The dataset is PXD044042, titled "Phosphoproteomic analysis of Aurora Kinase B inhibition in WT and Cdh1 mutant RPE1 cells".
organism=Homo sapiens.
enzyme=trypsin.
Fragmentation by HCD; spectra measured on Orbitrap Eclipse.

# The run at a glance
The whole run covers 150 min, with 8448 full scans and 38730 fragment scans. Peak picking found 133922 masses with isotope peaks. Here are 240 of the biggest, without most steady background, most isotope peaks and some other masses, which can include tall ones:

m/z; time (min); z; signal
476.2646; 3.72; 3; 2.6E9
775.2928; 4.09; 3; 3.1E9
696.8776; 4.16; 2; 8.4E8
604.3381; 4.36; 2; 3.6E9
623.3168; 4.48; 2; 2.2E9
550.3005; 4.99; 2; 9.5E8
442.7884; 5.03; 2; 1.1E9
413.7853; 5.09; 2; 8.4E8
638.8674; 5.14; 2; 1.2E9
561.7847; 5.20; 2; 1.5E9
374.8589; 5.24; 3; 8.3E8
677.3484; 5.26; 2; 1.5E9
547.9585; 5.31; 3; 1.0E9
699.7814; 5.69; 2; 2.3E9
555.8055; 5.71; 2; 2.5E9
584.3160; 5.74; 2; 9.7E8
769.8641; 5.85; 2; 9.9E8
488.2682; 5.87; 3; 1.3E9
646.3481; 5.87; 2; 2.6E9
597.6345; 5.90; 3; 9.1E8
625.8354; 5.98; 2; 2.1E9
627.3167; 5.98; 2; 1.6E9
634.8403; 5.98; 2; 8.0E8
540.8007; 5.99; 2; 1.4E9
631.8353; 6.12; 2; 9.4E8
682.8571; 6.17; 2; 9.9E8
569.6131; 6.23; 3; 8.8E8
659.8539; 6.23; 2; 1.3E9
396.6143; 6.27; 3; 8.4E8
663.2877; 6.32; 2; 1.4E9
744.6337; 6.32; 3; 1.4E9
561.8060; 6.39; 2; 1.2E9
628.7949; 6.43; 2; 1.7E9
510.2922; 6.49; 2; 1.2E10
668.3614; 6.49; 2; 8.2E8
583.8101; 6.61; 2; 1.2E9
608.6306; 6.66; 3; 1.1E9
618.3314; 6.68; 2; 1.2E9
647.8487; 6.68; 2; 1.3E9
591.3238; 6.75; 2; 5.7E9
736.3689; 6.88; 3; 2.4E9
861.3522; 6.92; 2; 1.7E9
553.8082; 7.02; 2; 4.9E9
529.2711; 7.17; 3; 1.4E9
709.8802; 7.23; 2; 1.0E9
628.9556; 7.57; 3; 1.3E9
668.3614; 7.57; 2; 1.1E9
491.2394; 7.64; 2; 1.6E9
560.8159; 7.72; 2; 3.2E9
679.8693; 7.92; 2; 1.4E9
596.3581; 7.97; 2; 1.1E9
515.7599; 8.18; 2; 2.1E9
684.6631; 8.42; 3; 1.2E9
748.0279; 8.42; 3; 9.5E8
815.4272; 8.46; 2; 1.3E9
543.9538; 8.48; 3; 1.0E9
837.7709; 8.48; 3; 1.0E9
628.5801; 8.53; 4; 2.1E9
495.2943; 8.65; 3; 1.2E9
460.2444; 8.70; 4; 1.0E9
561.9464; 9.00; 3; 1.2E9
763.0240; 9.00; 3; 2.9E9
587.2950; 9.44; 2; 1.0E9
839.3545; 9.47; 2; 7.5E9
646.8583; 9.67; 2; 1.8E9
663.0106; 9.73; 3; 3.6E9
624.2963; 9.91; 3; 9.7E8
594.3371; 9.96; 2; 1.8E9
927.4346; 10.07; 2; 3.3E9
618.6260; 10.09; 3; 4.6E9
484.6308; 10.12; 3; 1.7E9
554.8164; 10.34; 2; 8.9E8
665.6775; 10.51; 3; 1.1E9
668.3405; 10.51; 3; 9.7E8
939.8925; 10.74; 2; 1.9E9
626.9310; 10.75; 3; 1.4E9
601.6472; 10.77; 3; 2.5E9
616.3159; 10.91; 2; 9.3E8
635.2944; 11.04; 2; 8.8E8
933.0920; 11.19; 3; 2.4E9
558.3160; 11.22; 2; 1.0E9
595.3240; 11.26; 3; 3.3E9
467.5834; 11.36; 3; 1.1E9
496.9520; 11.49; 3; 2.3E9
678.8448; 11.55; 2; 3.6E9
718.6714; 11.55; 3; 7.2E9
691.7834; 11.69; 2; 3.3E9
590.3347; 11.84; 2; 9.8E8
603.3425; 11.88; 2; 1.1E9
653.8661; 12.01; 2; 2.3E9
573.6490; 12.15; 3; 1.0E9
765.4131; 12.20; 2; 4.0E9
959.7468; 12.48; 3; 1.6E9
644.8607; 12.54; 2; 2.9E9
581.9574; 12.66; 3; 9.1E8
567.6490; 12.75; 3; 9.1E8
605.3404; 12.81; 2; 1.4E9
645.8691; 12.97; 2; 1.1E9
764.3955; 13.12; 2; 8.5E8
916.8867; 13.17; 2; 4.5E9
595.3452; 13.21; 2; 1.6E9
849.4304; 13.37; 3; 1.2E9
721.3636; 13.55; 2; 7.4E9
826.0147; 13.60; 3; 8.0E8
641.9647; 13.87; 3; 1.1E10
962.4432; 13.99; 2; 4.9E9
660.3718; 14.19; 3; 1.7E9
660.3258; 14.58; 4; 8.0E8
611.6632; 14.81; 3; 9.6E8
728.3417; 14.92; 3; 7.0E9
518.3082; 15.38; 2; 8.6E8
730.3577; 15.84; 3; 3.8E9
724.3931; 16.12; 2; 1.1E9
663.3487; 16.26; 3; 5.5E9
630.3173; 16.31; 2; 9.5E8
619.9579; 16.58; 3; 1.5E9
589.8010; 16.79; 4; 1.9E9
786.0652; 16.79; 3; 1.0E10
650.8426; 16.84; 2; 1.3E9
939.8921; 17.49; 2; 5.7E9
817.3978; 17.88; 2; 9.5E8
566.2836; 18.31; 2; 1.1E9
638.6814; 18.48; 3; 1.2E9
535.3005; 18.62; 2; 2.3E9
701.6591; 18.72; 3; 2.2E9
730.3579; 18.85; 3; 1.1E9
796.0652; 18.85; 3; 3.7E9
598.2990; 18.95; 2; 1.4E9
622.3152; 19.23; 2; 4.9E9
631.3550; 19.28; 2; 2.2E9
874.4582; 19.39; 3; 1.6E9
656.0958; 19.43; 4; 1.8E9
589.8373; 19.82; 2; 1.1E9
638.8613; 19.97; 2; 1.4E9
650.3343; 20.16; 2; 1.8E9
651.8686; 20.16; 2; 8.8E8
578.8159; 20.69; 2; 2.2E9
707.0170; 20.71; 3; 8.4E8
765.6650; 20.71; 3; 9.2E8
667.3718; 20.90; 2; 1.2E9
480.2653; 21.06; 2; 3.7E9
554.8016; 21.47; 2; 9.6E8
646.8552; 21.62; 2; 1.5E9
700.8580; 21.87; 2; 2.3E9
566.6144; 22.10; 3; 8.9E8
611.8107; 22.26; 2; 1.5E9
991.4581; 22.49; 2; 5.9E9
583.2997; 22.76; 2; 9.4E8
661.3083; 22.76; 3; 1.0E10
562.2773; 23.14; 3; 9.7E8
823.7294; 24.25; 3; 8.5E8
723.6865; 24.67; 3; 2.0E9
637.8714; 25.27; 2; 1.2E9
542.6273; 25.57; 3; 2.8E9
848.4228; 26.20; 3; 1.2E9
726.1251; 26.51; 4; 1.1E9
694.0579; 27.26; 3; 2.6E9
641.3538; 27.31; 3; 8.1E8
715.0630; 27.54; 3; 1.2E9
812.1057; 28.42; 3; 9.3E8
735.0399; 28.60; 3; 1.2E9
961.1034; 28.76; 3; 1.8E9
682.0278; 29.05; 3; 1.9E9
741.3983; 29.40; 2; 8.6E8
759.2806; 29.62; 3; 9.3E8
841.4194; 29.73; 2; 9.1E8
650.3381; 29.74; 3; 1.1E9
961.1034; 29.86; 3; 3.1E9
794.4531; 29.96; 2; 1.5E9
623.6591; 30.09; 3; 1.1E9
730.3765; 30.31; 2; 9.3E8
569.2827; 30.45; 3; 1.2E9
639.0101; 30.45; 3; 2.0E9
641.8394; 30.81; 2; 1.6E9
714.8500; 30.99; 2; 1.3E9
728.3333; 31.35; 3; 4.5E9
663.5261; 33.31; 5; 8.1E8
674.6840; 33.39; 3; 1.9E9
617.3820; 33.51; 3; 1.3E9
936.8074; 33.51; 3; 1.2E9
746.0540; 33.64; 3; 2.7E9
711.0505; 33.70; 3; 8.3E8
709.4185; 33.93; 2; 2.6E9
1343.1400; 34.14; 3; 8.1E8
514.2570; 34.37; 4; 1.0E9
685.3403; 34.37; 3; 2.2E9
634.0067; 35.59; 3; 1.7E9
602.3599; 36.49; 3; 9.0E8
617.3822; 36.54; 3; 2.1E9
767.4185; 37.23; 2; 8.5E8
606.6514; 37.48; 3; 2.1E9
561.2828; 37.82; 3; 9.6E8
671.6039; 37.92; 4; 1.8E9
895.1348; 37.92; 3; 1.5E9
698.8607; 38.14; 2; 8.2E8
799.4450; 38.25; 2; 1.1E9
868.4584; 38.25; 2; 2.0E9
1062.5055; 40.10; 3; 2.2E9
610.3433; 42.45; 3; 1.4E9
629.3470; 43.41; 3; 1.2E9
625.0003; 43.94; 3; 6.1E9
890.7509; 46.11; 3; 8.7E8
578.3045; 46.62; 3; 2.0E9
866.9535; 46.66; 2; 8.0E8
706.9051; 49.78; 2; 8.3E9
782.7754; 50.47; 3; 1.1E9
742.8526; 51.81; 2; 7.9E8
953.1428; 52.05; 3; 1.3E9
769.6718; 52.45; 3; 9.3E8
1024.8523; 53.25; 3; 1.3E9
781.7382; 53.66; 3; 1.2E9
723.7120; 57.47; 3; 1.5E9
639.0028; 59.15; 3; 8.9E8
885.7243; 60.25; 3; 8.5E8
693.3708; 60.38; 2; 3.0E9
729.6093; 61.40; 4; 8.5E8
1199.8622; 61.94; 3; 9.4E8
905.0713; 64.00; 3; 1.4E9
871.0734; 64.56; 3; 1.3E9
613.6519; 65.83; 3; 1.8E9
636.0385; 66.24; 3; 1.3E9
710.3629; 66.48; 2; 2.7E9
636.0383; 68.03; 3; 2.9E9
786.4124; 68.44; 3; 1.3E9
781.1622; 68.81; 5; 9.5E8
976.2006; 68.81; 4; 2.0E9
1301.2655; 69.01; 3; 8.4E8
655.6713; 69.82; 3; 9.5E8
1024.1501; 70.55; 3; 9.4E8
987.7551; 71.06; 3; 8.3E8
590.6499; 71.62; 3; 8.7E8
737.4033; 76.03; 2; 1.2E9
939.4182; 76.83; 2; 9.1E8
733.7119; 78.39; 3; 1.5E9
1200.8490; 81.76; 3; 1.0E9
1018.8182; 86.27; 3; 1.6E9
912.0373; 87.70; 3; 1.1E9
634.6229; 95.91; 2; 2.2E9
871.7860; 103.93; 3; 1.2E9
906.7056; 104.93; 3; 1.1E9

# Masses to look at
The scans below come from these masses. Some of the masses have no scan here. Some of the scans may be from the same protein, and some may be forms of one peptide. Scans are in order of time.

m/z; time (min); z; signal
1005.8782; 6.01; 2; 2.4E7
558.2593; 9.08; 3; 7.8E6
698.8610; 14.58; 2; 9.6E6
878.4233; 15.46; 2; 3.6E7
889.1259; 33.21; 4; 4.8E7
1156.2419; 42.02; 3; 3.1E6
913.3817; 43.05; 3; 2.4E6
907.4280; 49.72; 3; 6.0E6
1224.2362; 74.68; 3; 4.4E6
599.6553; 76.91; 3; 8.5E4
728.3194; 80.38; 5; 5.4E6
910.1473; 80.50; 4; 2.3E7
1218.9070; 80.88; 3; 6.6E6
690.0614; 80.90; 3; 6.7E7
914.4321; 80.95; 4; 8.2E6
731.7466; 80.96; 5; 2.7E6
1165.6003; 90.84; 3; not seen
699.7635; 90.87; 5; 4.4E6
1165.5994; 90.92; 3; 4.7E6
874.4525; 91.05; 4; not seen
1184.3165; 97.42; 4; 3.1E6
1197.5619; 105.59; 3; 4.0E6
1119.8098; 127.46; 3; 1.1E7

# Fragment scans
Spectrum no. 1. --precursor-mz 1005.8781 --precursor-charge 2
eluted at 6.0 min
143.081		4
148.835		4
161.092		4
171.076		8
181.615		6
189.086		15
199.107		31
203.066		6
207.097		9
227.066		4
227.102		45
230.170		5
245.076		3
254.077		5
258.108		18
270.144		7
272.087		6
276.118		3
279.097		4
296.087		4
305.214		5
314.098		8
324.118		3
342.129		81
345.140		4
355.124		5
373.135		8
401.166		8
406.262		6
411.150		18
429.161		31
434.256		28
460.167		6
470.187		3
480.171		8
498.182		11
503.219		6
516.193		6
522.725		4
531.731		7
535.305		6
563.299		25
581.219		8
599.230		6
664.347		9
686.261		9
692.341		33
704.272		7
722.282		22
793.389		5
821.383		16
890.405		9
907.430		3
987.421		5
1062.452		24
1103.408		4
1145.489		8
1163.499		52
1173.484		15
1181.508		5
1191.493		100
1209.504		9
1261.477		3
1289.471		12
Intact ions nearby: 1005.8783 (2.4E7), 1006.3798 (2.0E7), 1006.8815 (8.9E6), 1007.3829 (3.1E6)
Interpreted peaks:
207.10,y2 +TS
722.28,y7
434.26,b1 +[TMTpro]-E
563.30,b2 +E
692.34,b3 +E
821.38,b4 +E
1103.41,b6 +S[Phospho]D
1289.47,b8 +GE
189.09,y2-H2O
276.12,y3-H2O
704.27,y7-H2O
890.41,b5-H3PO4
1062.45,b7-H3PO4
1191.49,b8-H3PO4
406.26,a1
535.31,a2
664.35,a3
793.39,a4
1261.48,a8
324.12,int PED-H2O
342.13,int PED
429.16,int PEDS
516.19,int PEDSS
305.21,whole tag
Top candidate: [TMTpro]-EEEES[Phospho]DGEPEDSSTS
Probability correct: 99%

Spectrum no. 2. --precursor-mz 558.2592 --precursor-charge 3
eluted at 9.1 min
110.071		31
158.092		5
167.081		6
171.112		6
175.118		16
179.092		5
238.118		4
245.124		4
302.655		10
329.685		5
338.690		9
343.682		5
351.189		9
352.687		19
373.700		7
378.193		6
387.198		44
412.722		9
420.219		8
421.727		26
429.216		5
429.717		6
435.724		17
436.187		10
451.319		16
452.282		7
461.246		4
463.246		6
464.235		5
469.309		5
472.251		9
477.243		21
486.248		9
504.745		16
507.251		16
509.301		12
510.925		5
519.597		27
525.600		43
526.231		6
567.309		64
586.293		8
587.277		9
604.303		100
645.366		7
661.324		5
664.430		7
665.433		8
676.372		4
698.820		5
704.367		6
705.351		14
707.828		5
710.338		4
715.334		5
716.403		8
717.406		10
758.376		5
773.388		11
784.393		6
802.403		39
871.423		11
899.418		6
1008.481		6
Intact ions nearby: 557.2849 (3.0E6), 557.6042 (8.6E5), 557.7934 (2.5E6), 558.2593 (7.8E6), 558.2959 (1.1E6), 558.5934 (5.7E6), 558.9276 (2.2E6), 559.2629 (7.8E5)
Interpreted peaks:
175.12,y1 +R
420.22,y4 +ASS
507.25,y5 +S
604.30,y6 +P
302.66,y6++
705.35,y7 +T
802.40,y8 +P
452.28,b1 +[TMTpro]-F
567.31,b2 +D
704.37,b3 +H
352.69,b3++
436.19,b4++ +S[Phospho]
158.09,y1-NH3
245.12,y2-NH3
586.29,y6-H2O
587.28,y6-NH3
784.39,y8-H2O
871.42,y9-H3PO4
1008.48,y10-H3PO4
504.75,y10-H3PO4++
343.68,b3-H2O++
773.39,b4-H3PO4
387.20,b4-H3PO4++
435.72,b5-H3PO4++
486.25,b6-H3PO4++
526.23,b6-H2O++
676.37,a3
525.60,p-H3PO4+++
110.07,immonium H
Top candidate: [TMTpro]-FDHS[Phospho]PTPSASSR
Probability correct: 99%

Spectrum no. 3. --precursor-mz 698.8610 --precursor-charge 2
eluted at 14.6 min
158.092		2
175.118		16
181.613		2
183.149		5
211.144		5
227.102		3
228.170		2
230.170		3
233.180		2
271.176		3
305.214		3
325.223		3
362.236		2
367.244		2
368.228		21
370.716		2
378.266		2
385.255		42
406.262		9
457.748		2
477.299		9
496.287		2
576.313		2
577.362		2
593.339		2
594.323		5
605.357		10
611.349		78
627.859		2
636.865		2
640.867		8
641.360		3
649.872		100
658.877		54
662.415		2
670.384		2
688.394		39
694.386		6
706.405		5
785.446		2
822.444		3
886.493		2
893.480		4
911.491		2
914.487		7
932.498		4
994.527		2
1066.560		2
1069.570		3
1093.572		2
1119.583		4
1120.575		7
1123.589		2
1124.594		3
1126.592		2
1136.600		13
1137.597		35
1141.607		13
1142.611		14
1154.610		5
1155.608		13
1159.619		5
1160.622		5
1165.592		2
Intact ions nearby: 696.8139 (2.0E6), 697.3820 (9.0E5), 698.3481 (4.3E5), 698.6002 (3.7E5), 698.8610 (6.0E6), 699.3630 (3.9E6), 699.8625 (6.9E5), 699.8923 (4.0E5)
Interpreted peaks:
175.12,y1 +R
385.26,y3 +PL
611.35,y5 +PE
406.26,b1 +[TMTpro]-T
477.30,b2 +A
605.36,b3 +Q
158.09,y1-NH3
271.18,y2-NH3
367.24,y3-H2O
368.23,y3-NH3
496.29,y4-H2O
593.34,y5-H2O
594.32,y5-NH3
694.39,y6-H3PO4
822.44,y7-H3PO4
893.48,y8-H3PO4
688.39,b4-H3PO4
785.45,b5-H3PO4
914.49,b6-H3PO4
378.27,a1
577.36,a3
649.87,p-H3PO4++
183.15,int PL-CO
211.14,int PL
227.10,int PE
305.21,whole tag
Top candidate: [TMTpro]-TAQT[Phospho]PEPLR
Probability correct: 99%

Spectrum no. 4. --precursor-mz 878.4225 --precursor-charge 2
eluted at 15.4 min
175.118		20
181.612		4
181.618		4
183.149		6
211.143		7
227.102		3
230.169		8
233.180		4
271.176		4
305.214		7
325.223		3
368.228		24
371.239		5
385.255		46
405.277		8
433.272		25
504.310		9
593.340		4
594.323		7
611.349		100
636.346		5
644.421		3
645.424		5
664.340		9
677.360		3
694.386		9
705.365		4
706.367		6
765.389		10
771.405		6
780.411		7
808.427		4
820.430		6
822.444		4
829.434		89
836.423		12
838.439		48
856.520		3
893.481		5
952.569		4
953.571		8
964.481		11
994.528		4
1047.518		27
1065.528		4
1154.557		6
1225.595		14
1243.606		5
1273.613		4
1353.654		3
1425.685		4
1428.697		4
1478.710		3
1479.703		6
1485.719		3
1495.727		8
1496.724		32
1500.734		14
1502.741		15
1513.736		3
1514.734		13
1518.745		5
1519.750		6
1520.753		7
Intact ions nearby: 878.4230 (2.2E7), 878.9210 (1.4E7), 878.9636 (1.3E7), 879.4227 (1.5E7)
Relative to scan 3, this peptide measures about 359.12 Da heavier. Recurring here: scan 3's y1, y3 and y5. Shifted by that mass: scan 3's b1 to 765.39 (b4 here), b2 to 836.42 (b5 here), b3 to 964.48 (b6 here).
Interpreted peaks:
175.12,y1 +R
385.26,y3 +PL
611.35,y5 +PE
433.27,b1 +[TMTpro]-Q
504.31,b2 +A
664.34,b3 +C[Carbamidomethyl]
765.39,b4 +T
836.42,b5 +A
964.48,b6 +Q
271.18,y2-NH3
368.23,y3-NH3
593.34,y5-H2O
594.32,y5-NH3
694.39,y6-H3PO4
822.44,y7-H3PO4
893.48,y8-H3PO4
994.53,y9-H3PO4
1154.56,y10-H3PO4
1225.60,y11-H3PO4
1047.52,b7-H3PO4
1273.61,b9-H3PO4
405.28,a1
636.35,a3
808.43,a5
829.43,p-H3PO4++
183.15,int PL-CO
211.14,int PL
227.10,int PE
305.21,whole tag
Top candidate: [TMTpro]-QAC[Carbamidomethyl]TAQT[Phospho]PEPLR
Probability correct: 99%

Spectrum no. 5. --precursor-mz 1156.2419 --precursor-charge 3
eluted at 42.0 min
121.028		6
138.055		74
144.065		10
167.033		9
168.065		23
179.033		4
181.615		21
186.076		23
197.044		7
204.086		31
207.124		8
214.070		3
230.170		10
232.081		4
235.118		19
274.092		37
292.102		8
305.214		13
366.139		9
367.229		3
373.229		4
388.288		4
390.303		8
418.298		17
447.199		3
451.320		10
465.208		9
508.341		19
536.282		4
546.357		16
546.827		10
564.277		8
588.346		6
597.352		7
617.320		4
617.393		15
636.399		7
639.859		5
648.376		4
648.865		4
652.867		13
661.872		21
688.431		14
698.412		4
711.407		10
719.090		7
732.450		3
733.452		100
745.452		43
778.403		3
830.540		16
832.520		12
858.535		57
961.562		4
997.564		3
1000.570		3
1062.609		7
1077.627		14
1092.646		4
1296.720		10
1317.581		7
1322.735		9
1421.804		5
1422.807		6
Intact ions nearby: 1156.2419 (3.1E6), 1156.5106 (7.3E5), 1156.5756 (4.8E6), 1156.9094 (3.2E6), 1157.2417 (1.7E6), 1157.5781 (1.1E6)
Interpreted peaks:
451.32,y1 +K[TMTpro]
508.34,y2 +G
636.40,y3 +Q
733.45,y4 +P
367.23,y4++
832.52,y5 +V
961.56,y6 +E
1062.61,y7 +T
1296.72,y9 +PH
648.87,y9++
418.30,b1 +[TMTpro]-L
546.36,b2 +Q
617.39,b3 +A
688.43,b4 +A
745.45,b5 +G
858.54,b6 +L
1092.65,b8 +PH
546.83,b8++
597.35,b9++ +T
1322.74,b10 +E
661.87,b10++
1421.80,b11 +V
711.41,b11++
639.86,y9-H2O++
588.35,b9-H2O++
652.87,b10-H2O++
390.30,a1
830.54,a6
138.06,HexNAc fragment oxonium
144.07,HexNAc fragment oxonium
168.07,HexNAc-2H2O oxonium
186.08,HexNAc-H2O oxonium
204.09,HexNAc oxonium
274.09,NeuAc-H2O oxonium
292.10,NeuAc oxonium
366.14,HexHexNAc oxonium
1077.63,Y0++
207.12,int PH-CO
235.12,int PH
465.21,int PHTE
564.28,int PHTEV
305.21,whole tag
1422.81,b11 M+1
Top candidate: [TMTpro]-LQAAGLPHT[Glycan:O-HexNAc2Hex2NeuAc2]EVPQGK[TMTpro]
Probability correct: 90%

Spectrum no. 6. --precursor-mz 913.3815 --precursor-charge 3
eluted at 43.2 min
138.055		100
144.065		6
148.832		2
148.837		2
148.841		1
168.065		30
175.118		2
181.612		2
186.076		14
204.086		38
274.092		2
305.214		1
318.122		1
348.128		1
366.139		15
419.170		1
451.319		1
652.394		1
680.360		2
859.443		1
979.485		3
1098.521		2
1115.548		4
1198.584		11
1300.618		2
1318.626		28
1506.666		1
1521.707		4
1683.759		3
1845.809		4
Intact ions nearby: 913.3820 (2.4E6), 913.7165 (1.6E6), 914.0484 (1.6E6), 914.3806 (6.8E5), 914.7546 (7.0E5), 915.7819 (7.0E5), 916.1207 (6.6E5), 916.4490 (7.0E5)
Interpreted peaks: none
Top candidate: unknown

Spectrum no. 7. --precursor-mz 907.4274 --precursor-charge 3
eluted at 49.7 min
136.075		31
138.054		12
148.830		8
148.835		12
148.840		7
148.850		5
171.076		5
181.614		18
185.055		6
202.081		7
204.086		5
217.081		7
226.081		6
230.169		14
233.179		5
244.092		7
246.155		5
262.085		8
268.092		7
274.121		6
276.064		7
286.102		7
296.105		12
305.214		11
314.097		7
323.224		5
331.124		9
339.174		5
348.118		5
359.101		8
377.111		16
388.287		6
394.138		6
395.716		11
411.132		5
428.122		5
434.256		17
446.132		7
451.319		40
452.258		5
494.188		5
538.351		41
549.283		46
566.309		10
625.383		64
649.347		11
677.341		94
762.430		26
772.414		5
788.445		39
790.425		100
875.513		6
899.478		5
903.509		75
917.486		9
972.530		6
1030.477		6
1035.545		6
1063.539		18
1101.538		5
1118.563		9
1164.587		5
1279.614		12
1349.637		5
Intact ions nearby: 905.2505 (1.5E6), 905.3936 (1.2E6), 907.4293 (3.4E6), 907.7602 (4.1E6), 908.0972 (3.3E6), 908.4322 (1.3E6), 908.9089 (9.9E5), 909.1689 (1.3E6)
Interpreted peaks:
451.32,y1 +K[TMTpro]
538.35,y2 +S
625.38,y3 +S
788.45,y4 +Y
917.49,y5 +E
1118.56,y7 +SN
434.26,b1 +[TMTpro]-E
549.28,b2 +D
677.34,b3 +Q
790.43,b4 +L
903.51,b5 +L
1063.54,b6 +C[Carbamidomethyl]
1164.59,b7 +T
1279.61,b8 +D
899.48,y5-H2O
1101.54,y7-NH3
772.41,b4-H2O
649.35,a3
762.43,a4
875.51,a5
1035.55,a6
202.08,int SN
217.08,int TD
244.09,int DQ
262.09,int C[Carbamidomethyl]T
274.12,int LC[Carbamidomethyl]
276.06,int DC[Carbamidomethyl]
331.12,int SNE
359.10,int C[Carbamidomethyl]TD-H2O
377.11,int C[Carbamidomethyl]TD
411.13,int C[Carbamidomethyl]YS
494.19,int YSNE
136.08,immonium Y
305.21,whole tag
Top candidate: [TMTpro]-EDQLLC[Carbamidomethyl]TDC[Carbamidomethyl]YSNEYSSK[TMTpro]
Probability correct: 99%

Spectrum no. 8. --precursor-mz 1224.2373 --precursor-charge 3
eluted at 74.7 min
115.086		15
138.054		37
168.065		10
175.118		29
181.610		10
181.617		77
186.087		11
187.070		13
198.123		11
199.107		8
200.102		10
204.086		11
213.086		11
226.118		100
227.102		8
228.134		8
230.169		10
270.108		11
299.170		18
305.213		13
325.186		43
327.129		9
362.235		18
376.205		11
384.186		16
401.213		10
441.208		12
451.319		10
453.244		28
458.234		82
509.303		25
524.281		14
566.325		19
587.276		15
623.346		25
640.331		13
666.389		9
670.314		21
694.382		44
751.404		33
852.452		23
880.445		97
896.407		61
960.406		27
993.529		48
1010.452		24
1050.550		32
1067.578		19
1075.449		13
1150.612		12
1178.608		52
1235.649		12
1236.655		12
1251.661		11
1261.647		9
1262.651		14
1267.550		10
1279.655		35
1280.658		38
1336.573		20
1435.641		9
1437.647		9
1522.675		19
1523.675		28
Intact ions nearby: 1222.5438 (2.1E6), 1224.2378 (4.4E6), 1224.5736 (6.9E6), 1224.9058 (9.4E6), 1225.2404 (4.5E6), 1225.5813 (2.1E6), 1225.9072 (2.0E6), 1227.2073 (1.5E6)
Interpreted peaks:
175.12,y1 +R
401.21,y3 +PE
458.23,y4 +G
587.28,y5 +E
960.41,y8 +PEM[Oxidation]
362.24,b1 +[TMTpro]-G
509.30,b2 +F
566.33,b3 +G
623.35,b4 +G
694.38,b5 +A
751.40,b6 +G
880.45,b7 +E
993.53,b8 +L
1050.55,b9 +G
1178.61,b10 +Q
1279.66,b11 +T
384.19,y3-NH3
441.21,y4-NH3
670.31,y6-CH4SO
896.41,y8-CH4SO
1010.45,y9-CH4SO
1267.55,y11-CH4SO
1075.45,y19-NH3++
1261.65,b11-H2O
666.39,a5
852.45,a7
1150.61,a10
1251.66,a11
186.09,int GQ
187.07,int GE
198.12,int PQ-CO
199.11,int TP
200.10,int QA
226.12,int PQ
227.10,int PE
228.13,int QV
299.17,int LGQ
325.19,int PQV
453.24,int PQVQ
524.28,int PQVQA
305.21,whole tag
1262.65,b11-H2O M+1
1280.66,b11 M+1
Top candidate: [TMTpro]-GFGGAGELGQTPQVQAALSVS[Phospho]QENPEM[Oxidation]EGPER
Probability correct: 55%
Other candidates: [TMTpro]-GFGGAGELGQTPQVQAALS[Phospho]VSQENPEM[Oxidation]EGPER [45%]
Localization is not certain.

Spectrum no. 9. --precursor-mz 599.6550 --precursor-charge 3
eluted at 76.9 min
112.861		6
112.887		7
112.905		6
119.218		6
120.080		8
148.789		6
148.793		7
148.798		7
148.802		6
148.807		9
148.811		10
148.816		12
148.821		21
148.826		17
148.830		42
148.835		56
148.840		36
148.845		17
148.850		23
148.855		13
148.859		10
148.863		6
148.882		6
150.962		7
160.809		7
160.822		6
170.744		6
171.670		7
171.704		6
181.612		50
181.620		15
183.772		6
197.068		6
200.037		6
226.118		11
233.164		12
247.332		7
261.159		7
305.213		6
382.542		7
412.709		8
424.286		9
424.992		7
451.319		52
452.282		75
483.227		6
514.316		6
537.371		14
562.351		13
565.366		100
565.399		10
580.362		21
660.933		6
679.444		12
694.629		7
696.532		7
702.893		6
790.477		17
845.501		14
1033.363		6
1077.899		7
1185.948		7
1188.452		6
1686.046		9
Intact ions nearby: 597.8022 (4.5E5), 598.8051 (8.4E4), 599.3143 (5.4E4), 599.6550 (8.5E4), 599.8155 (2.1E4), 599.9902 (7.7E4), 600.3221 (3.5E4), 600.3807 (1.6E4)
Interpreted peaks:
451.32,y1 +K[TMTpro]
580.36,y2 +E
452.28,b1 +[TMTpro]-F
565.37,b2 +L
790.48,b4 +PQ
562.35,y2-H2O
424.29,a1
537.37,a2
120.08,immonium F
305.21,whole tag
Top candidate: [TMTpro]-FLPQLS[Phospho]M[Oxidation]EK[TMTpro]
Probability correct: 99%

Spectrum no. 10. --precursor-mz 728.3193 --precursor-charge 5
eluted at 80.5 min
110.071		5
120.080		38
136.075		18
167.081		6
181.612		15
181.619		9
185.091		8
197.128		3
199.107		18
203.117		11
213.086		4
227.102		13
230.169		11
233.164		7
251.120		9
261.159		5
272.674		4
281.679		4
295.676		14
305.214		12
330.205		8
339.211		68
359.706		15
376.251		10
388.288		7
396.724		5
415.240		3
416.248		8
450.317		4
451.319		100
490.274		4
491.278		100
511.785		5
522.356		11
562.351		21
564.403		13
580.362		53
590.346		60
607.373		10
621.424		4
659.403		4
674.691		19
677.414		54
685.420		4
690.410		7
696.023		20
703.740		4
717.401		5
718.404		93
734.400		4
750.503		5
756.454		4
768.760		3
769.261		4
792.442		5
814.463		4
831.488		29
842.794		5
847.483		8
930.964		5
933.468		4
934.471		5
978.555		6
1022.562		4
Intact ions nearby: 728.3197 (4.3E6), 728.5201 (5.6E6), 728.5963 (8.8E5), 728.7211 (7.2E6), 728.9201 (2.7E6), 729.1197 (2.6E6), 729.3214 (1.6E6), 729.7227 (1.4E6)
Interpreted peaks:
451.32,y1 +K[TMTpro]
580.36,y2 +E
677.41,y3 +P
339.21,y3++
792.44,y4 +D
396.72,y4++
376.25,b1 +[TMTpro]-A
491.28,b2 +D
590.35,b3 +V
718.40,b4 +Q
831.49,b5 +L
978.56,b6 +F
281.68,y2-H2O++
659.40,y3-H2O
330.21,y3-H2O++
814.46,b5-NH3
562.35,a3
690.41,a4
185.09,int DP-CO
199.11,int PE-CO
213.09,int DP
227.10,int PE
233.16,int LF-CO
261.16,int LF
110.07,immonium H
120.08,immonium F
136.08,immonium Y
305.21,whole tag
Top candidate: [TMTpro]-ADVQLFMDDDSYSHHS[Phospho]GLEY[Phospho]ADPEK[TMTpro]
Probability correct: 15%
Other candidates: [TMTpro]-ADVQLFMDDDS[Phospho]YSHHSGLEY[Phospho]ADPEK[TMTpro] [15%]; [TMTpro]-ADVQLFMDDDSYS[Phospho]HHSGLEY[Phospho]ADPEK[TMTpro] [10%]; [TMTpro]-ADVQLFMDDDS[Phospho]YSHHS[Phospho]GLEYADPEK[TMTpro] [10%]
Localization is not certain.

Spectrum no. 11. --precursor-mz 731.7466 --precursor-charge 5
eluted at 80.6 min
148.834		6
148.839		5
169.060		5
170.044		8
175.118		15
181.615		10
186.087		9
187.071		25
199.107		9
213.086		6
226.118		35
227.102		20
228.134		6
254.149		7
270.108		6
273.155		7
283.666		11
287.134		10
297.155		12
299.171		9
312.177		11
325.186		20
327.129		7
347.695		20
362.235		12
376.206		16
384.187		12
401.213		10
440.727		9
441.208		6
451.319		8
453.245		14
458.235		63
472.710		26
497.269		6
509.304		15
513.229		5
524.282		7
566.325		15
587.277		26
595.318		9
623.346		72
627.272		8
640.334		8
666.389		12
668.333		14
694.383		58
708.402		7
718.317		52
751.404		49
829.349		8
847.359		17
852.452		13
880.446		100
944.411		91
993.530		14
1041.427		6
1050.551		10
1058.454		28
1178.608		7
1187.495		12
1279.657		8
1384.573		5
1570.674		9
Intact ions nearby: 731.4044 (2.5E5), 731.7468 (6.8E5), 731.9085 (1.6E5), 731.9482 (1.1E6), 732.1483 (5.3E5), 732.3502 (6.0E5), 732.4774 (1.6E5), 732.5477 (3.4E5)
Interpreted peaks:
175.12,y1 +R
401.21,y3 +PE
458.24,y4 +G
587.28,y5 +E
718.32,y6 +M
847.36,y7 +E
944.41,y8 +P
472.71,y8++
1058.45,y9 +N
1187.50,y10 +E
362.24,b1 +[TMTpro]-G
509.30,b2 +F
566.33,b3 +G
623.35,b4 +G
694.38,b5 +A
751.40,b6 +G
880.45,b7 +E
993.53,b8 +L
1050.55,b9 +G
1178.61,b10 +Q
1279.66,b11 +T
287.13,y2-NH3
384.19,y3-NH3
441.21,y4-NH3
829.35,y7-H2O
1041.43,y9-NH3
1384.57,y12-H3PO4
1570.67,y14-H3PO4
666.39,a5
852.45,a7
169.06,int GE-H2O
186.09,int GQ
187.07,int GE
199.11,int TP
226.12,int PQ
227.10,int PE
228.13,int QV
299.17,int LGQ
325.19,int PQV
453.25,int PQVQ
524.28,int PQVQA
595.32,int PQVQAA
Top candidate: [TMTpro]-GFGGAGELGQTPQVQAALSVS[Phospho]QENPEMEGPER
Probability correct: 80%
Other candidates: [TMTpro]-GFGGAGELGQTPQVQAALS[Phospho]VSQENPEMEGPER [20%]
Localization is not certain.

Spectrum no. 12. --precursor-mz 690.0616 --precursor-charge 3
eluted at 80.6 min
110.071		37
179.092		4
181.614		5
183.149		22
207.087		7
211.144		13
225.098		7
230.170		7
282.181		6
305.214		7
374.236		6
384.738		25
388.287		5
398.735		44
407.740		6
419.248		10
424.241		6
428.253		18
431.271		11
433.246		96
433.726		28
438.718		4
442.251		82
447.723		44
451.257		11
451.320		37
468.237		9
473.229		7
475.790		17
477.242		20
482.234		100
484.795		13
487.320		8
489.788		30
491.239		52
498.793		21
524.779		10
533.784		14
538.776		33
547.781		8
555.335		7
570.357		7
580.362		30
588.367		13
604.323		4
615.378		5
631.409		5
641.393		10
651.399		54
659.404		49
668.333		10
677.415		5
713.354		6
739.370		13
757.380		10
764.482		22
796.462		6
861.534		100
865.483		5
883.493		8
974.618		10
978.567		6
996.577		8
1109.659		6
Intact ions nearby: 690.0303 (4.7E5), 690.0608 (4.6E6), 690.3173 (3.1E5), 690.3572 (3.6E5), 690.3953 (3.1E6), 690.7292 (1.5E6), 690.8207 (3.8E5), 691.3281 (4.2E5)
Interpreted peaks:
451.32,y1 +K[TMTpro]
580.36,y2 +E
651.40,y3 +A
764.48,y4 +L
861.53,y5 +P
431.27,y5++
974.62,y6 +L
757.38,b4
447.72,b5++ +H
491.24,b6++ +S
547.78,b7++ +L
604.32,b8++ +L
374.24,y4-NH3++
487.32,b2-H3PO4
588.37,b3-H3PO4
668.33,b3-H2O
659.40,b4-H3PO4
739.37,b4-H2O
796.46,b5-H3PO4
398.74,b5-H3PO4++
438.72,b5-H2O++
883.49,b6-H3PO4
442.25,b6-H3PO4++
482.23,b6-H2O++
996.58,b7-H3PO4
498.79,b7-H3PO4++
538.78,b7-H2O++
1109.66,b8-H3PO4
555.34,b8-H3PO4++
183.15,int LP-CO
207.09,int HS-H2O
211.14,int LP
225.10,int HS
282.18,int PLA
110.07,immonium H
305.21,whole tag
Top candidate: [TMTpro]-S[Phospho]LTAHSLLPLAEK[TMTpro]
Probability correct: 99%

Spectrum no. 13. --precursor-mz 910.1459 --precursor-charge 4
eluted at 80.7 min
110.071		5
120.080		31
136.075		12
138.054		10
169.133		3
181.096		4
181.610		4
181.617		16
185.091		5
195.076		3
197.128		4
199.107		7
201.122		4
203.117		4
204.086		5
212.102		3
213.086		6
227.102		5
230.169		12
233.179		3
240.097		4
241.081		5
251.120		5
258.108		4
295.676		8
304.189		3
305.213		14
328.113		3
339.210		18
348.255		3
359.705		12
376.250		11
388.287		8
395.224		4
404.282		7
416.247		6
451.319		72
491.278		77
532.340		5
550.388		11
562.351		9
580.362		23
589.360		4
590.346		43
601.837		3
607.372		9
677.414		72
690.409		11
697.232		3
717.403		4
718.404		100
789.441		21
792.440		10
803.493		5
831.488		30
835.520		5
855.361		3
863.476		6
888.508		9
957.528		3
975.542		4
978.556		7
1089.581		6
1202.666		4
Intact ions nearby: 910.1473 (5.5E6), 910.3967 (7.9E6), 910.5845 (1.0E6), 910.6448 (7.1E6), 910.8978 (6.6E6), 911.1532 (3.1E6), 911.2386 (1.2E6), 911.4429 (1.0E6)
Interpreted peaks:
451.32,y1 +K[TMTpro]
580.36,y2 +E
677.41,y3 +P
339.21,y3++
792.44,y4 +D
863.48,y5 +A
855.36,y11++
376.25,b1 +[TMTpro]-A
491.28,b2 +D
590.35,b3 +V
718.40,b4 +Q
831.49,b5 +L
978.56,b6 +F
348.26,a1
562.35,a3
690.41,a4
803.49,a5
185.09,int DP-CO
199.11,int PE-CO
213.09,int DP
227.10,int PE
110.07,immonium H
120.08,immonium F
136.08,immonium Y
305.21,whole tag
Top candidate: [TMTpro]-ADVQLFMDDDSYSHHS[Phospho]GLEY[Phospho]ADPEK[TMTpro]
Probability correct: 35%
Other candidates: [TMTpro]-ADVQLFMDDDSYS[Phospho]HHS[Phospho]GLEYADPEK[TMTpro] [10%]; [TMTpro]-ADVQLFMDDDS[Phospho]YSHHS[Phospho]GLEYADPEK[TMTpro] [10%]; [TMTpro]-ADVQLFMDDDS[Phospho]YS[Phospho]HHSGLEYADPEK[TMTpro] [10%]
Localization is not certain.

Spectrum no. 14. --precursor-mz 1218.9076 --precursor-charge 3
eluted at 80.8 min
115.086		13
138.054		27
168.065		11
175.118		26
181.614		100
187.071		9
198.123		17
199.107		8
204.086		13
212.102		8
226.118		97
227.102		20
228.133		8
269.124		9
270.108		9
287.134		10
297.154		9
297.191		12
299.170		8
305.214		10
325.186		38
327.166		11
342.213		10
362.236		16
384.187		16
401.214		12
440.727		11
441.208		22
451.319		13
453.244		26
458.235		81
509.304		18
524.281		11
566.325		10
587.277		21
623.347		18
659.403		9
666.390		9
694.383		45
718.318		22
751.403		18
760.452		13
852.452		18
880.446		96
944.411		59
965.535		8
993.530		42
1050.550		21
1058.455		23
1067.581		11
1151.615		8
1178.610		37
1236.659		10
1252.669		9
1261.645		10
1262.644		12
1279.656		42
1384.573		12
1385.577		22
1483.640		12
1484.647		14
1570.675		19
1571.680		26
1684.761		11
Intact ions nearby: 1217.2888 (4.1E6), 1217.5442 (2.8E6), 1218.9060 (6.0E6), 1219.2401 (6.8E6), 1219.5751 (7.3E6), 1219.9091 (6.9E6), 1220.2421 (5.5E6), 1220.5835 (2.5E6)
Interpreted peaks:
175.12,y1 +R
401.21,y3 +PE
458.24,y4 +G
587.28,y5 +E
718.32,y6 +M
944.41,y8 +PE
1058.46,y9 +N
362.24,b1 +[TMTpro]-G
509.30,b2 +F
566.33,b3 +G
623.35,b4 +G
694.38,b5 +A
751.40,b6 +G
880.45,b7 +E
993.53,b8 +L
1050.55,b9 +G
1178.61,b10 +Q
1279.66,b11 +T
287.13,y2-NH3
384.19,y3-NH3
441.21,y4-NH3
1384.57,y12-H3PO4
1483.64,y13-H3PO4
1570.68,y14-H3PO4
1261.65,b11-H2O
666.39,a5
852.45,a7
965.54,a8
187.07,int GE
198.12,int PQ-CO
199.11,int TP
212.10,int NP
226.12,int PQ
227.10,int PE
228.13,int QV
299.17,int LGQ
325.19,int PQV
327.17,int QTP
453.24,int PQVQ
524.28,int PQVQA
305.21,whole tag
1262.64,b11-H2O M+1
1484.65,y13-H3PO4 M+1
1571.68,y14-H3PO4 M+1
Top candidate: [TMTpro]-GFGGAGELGQTPQVQAALSVS[Phospho]QENPEMEGPER
Probability correct: 98%

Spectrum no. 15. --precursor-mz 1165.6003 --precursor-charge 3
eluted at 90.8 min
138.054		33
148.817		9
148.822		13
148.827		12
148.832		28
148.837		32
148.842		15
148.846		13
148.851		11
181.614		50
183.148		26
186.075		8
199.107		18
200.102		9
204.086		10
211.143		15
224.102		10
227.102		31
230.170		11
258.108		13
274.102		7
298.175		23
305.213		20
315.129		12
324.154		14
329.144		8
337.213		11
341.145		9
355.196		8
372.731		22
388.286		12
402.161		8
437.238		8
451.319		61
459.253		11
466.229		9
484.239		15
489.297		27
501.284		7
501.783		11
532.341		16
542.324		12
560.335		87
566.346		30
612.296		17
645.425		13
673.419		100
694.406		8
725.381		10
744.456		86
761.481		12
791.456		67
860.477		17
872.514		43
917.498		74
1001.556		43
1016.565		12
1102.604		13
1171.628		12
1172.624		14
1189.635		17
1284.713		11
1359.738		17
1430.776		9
Interpreted peaks:
451.32,y1 +K[TMTpro]
566.35,y2 +D
694.41,y3 +Q
791.46,y4 +P
489.30,b2 +[TMTpro]-PS
560.34,b3 +A
673.42,b4 +L
744.46,b5 +A
872.51,b6 +Q
1001.56,b7 +E
1102.60,b8 +T
1189.64,b9 +S
1359.74,b11 +LG
1430.78,b12 +A
860.48,y5-H3PO4
917.50,y6-H3PO4
459.25,y6-H3PO4++
1016.57,y7-H3PO4
542.32,b3-H2O
1171.63,b9-H2O
1284.71,b10-H2O
532.34,a3
645.43,a4
183.15,int PL-CO
199.11,int PE-CO
200.10,int AQ
211.14,int PL
227.10,int PE
258.11,int QE
274.10,int SGE
298.18,int PLS
315.13,int GEQ
324.15,int PEP
329.14,int AQE
341.15,int PQD
355.20,int PLSG
402.16,int SGEQ
437.24,int PEPL
484.24,int PLSGE
612.30,int PLSGEQ
305.21,whole tag
1172.62,b9-H2O M+1
Top candidate: [TMTpro]-PSALAQETSLGAPEPLSGEQLVGS[Phospho]PQDK[TMTpro]
Probability correct: 99%

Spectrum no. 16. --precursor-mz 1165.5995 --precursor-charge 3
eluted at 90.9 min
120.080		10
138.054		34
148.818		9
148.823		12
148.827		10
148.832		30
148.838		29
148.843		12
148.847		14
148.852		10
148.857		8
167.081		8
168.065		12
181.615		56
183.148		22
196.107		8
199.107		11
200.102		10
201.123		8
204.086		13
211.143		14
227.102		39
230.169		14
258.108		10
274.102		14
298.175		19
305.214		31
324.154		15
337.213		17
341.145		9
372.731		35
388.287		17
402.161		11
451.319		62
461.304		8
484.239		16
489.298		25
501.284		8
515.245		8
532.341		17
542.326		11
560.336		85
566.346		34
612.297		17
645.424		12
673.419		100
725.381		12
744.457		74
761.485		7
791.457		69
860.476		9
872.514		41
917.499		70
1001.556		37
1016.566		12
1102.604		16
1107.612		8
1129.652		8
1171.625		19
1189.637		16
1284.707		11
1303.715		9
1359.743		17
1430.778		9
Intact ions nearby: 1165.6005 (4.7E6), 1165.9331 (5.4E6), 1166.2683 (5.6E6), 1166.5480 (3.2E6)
The same precursor as scan 15 and at about the same time. The peaks in common include scan 15's b7, b8, b9, b11, b12, y1, y2 and y4.
Interpreted peaks:
451.32,y1 +K[TMTpro]
566.35,y2 +D
791.46,y4 +PQ
489.30,b2 +[TMTpro]-PS
560.34,b3 +A
673.42,b4 +L
744.46,b5 +A
872.51,b6 +Q
1001.56,b7 +E
1102.60,b8 +T
1189.64,b9 +S
1359.74,b11 +LG
1430.78,b12 +A
860.48,y5-H3PO4
917.50,y6-H3PO4
1016.57,y7-H3PO4
1129.65,y8-H3PO4
542.33,b3-H2O
1171.63,b9-H2O
1284.71,b10-H2O
461.30,a2
532.34,a3
645.42,a4
183.15,int PL-CO
199.11,int PE-CO
200.10,int AQ
201.12,int SL
211.14,int PL
227.10,int PE
258.11,int QE
274.10,int SGE
298.18,int PLS
324.15,int PEP
341.15,int PQD
402.16,int SGEQ
484.24,int PLSGE
612.30,int PLSGEQ
305.21,whole tag
Top candidate: [TMTpro]-PSALAQETSLGAPEPLSGEQLVGS[Phospho]PQDK[TMTpro]
Probability correct: 99%

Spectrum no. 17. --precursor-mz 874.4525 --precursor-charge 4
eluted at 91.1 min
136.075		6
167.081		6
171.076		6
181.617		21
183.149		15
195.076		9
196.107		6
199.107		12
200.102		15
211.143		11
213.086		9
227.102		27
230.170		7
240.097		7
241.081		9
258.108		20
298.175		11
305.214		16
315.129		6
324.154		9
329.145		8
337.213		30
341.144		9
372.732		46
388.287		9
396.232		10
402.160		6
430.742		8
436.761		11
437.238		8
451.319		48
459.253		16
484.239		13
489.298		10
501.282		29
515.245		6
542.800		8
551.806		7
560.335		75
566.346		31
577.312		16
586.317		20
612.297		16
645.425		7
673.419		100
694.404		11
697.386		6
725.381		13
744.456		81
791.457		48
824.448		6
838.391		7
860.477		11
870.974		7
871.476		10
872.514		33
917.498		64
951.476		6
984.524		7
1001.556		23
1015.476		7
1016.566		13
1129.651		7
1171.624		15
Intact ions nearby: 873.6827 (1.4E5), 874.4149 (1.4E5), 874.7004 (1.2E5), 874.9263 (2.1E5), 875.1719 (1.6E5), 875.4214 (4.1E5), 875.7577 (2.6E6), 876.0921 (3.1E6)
The same neutral mass as scan 15, at another charge and at about the same time. Recurring here: that scan's b4, b5, b6, b7, y1, y2, y3 and y4.
Interpreted peaks:
451.32,y1 +K[TMTpro]
566.35,y2 +D
694.40,y3 +Q
791.46,y4 +P
396.23,y4++
1015.48,y6 +GS[Phospho]
489.30,b2 +[TMTpro]-PS
560.34,b3 +A
673.42,b4 +L
744.46,b5 +A
872.51,b6 +Q
1001.56,b7 +E
860.48,y5-H3PO4
430.74,y5-H3PO4++
917.50,y6-H3PO4
459.25,y6-H3PO4++
1016.57,y7-H3PO4
1129.65,y8-H3PO4
870.97,y14-H3PO4++
984.52,b7-NH3
1171.62,b9-H2O
645.43,a4
183.15,int PL-CO
199.11,int PE-CO
200.10,int AQ
211.14,int PL
227.10,int PE
240.10,int QE-H2O
258.11,int QE
298.18,int PLS
315.13,int GEQ
324.15,int PEP
329.15,int AQE
341.14,int PQD
402.16,int SGEQ
437.24,int PEPL
484.24,int PLSGE
612.30,int PLSGEQ
305.21,whole tag
871.48,y14-H3PO4++ M+1
Top candidate: [TMTpro]-PSALAQETSLGAPEPLSGEQLVGS[Phospho]PQDK[TMTpro]
Probability correct: 99%

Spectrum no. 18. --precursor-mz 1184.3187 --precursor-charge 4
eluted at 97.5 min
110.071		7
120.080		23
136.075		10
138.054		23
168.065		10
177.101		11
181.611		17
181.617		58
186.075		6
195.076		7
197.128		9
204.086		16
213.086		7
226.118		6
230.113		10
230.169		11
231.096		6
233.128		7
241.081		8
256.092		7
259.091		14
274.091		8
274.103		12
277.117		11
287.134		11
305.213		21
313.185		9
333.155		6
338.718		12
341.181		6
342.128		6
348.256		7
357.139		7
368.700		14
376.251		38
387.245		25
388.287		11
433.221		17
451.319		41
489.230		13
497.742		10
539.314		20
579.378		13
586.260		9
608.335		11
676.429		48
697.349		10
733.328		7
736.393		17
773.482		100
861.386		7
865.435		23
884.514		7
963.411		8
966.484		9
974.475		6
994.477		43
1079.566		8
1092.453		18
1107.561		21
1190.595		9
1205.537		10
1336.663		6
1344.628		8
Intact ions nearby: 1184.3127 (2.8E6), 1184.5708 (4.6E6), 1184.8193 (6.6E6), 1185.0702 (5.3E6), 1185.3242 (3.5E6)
Interpreted peaks:
451.32,y1 +K[TMTpro]
579.38,y2 +Q
676.43,y3 +P
338.72,y3++
773.48,y4 +P
387.25,y4++
376.25,b1 +[TMTpro]-A
539.31,b2 +Y
963.41,b5 +S[Phospho]QE
1092.45,b6 +E
1205.54,b7 +I
884.51,y5-NH3
608.34,b3-H3PO4
736.39,b4-H3PO4
865.44,b5-H3PO4
994.48,b6-H3PO4
1107.56,b7-H3PO4
1336.66,b9-H3PO4
348.26,a1
213.09,int ET-H2O
226.12,int QP
230.11,int TQ
231.10,int ET
241.08,int EE-H2O
256.09,int TGD-H2O
259.09,int EE
274.10,int TGD
277.12,int FE
287.13,int TQG
333.16,int QGF
586.26,int PYSTH
733.33,int PYSTHF
110.07,immonium H
120.08,immonium F
136.08,immonium Y
305.21,whole tag
Top candidate: [TMTpro]-AYS[Phospho]QEEITQGFEETGDTLYAPYSTHFQLQNQPPQK[TMTpro]
Probability correct: 90%

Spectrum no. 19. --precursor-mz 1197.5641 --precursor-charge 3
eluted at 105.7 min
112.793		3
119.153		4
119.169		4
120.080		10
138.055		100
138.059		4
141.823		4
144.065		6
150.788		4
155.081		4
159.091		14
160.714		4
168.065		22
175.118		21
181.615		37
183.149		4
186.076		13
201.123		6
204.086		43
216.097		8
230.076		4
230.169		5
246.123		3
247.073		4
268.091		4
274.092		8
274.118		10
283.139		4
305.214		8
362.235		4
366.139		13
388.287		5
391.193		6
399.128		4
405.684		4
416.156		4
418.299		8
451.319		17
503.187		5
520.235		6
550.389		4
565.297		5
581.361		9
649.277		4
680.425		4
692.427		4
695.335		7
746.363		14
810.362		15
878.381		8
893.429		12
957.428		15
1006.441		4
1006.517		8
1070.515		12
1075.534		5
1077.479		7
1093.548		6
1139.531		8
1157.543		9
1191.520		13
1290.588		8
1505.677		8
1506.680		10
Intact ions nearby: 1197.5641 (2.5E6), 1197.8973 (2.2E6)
Interpreted peaks:
175.12,y1 +R
391.19,y3 +TD
520.24,y4 +E
649.28,y5 +E
878.38,y7 +TQ
1006.44,y8 +Q
1077.48,y9 +A
1191.52,y10 +N
1290.59,y11 +V
1505.68,y13 +SQ
362.24,b1 +[TMTpro]-G
695.34,b4 +M[Oxidation]GE
810.36,b5 +D
957.43,b6 +F
1070.52,b7 +L
1157.54,b8 +S
746.36,b5-CH4SO
893.43,b6-CH4SO
1006.52,b7-CH4SO
1093.55,b8-CH4SO
1139.53,b8-H2O
416.16,int WND
503.19,int SWND
120.08,immonium F
159.09,immonium W
305.21,whole tag
1506.68,y13 M+1
Top candidate: [TMTpro]-GM[Oxidation]GEDFLSWNDLQATVSQVNAQTQEETDR via the M+1 peak
Probability correct: 98%

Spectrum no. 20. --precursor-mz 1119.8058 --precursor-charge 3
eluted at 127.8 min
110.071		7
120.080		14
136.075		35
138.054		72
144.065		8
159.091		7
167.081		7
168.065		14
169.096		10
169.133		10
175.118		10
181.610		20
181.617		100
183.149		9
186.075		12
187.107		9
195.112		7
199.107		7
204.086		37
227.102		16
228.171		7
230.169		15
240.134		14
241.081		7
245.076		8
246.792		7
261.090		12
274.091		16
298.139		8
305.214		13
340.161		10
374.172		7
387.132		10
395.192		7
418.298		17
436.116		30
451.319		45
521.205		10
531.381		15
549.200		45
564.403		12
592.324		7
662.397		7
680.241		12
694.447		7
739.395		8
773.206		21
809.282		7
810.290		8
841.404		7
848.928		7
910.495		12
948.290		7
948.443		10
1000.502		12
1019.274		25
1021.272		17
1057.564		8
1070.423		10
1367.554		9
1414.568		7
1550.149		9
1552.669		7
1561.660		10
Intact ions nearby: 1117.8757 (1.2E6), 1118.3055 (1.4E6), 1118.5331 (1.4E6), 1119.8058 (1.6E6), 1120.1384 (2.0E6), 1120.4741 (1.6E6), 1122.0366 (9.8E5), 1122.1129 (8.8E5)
Interpreted peaks: none
Top candidate: unknown

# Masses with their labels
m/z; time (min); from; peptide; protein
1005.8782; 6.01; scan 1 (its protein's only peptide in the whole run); [TMTpro]-EEEES[Phospho]DGEPEDSSTS; DIS3L2 (rests on one peptide)
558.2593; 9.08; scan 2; [TMTpro]-FDHS[Phospho]PTPSASSR; CLOCK
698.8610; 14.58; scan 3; [TMTpro]-TAQT[Phospho]PEPLR; IQGAP3
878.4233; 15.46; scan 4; [TMTpro]-QAC[Carbamidomethyl]TAQT[Phospho]PEPLR; IQGAP3
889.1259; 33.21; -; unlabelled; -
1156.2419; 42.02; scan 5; [TMTpro]-LQAAGLPHT[Glycan:O-HexNAc2Hex2NeuAc2]EVPQGK[TMTpro]; GOLM1
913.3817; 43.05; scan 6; unlabelled; -
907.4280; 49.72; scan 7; [TMTpro]-EDQLLC[Carbamidomethyl]TDC[Carbamidomethyl]YSNEYSSK[TMTpro]; FHL2
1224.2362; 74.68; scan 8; [TMTpro]-GFGGAGELGQTPQVQAALSVS[Phospho]QENPEM[Oxidation]EGPER (site uncertain); GOLM1
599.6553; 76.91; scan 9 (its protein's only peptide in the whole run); [TMTpro]-FLPQLS[Phospho]M[Oxidation]EK[TMTpro]; DNAH7 (rests on one peptide)
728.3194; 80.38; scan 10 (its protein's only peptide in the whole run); [TMTpro]-ADVQLFMDDDSYSHHS[Phospho]GLEY[Phospho]ADPEK[TMTpro] (only a guess); CAV2, if the peptide is right (rests on one peptide)
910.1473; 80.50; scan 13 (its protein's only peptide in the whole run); [TMTpro]-ADVQLFMDDDSYSHHS[Phospho]GLEY[Phospho]ADPEK[TMTpro] (only a guess); CAV2, if the peptide is right (rests on one peptide)
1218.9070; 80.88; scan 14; [TMTpro]-GFGGAGELGQTPQVQAALSVS[Phospho]QENPEMEGPER; GOLM1
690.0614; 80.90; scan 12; [TMTpro]-S[Phospho]LTAHSLLPLAEK[TMTpro]; IQGAP3
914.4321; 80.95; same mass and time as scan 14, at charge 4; [TMTpro]-GFGGAGELGQTPQVQAALSVS[Phospho]QENPEMEGPER; GOLM1
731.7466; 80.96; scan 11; [TMTpro]-GFGGAGELGQTPQVQAALSVS[Phospho]QENPEMEGPER (site uncertain); GOLM1
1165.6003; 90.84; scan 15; [TMTpro]-PSALAQETSLGAPEPLSGEQLVGS[Phospho]PQDK[TMTpro]; ERCC6L
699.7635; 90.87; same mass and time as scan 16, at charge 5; [TMTpro]-PSALAQETSLGAPEPLSGEQLVGS[Phospho]PQDK[TMTpro]; ERCC6L
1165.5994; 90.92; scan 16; [TMTpro]-PSALAQETSLGAPEPLSGEQLVGS[Phospho]PQDK[TMTpro]; ERCC6L
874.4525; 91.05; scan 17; [TMTpro]-PSALAQETSLGAPEPLSGEQLVGS[Phospho]PQDK[TMTpro]; ERCC6L
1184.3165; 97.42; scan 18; [TMTpro]-AYS[Phospho]QEEITQGFEETGDTLYAPYSTHFQLQNQPPQK[TMTpro]; GPRC5A
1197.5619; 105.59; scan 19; [TMTpro]-GM[Oxidation]GEDFLSWNDLQATVSQVNAQTQEETDR via the M+1 peak; IQGAP3
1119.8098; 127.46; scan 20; unlabelled; -

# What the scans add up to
- Scans 3, 4, 12 and 19: 4 peptides of Ras GTPase-activating-like protein IQGAP3 (IQGAP3, Q86VI3). These scans cover residues 496-524, 1409-1420 and 1424-1436 of its 1631 residues.
- Scans 5, 8, 11 and 14: 2 peptides of Golgi membrane protein 1 (GOLM1, Q8NBJ4). These scans cover residues 210-224 and 289-320 of its 401 residues.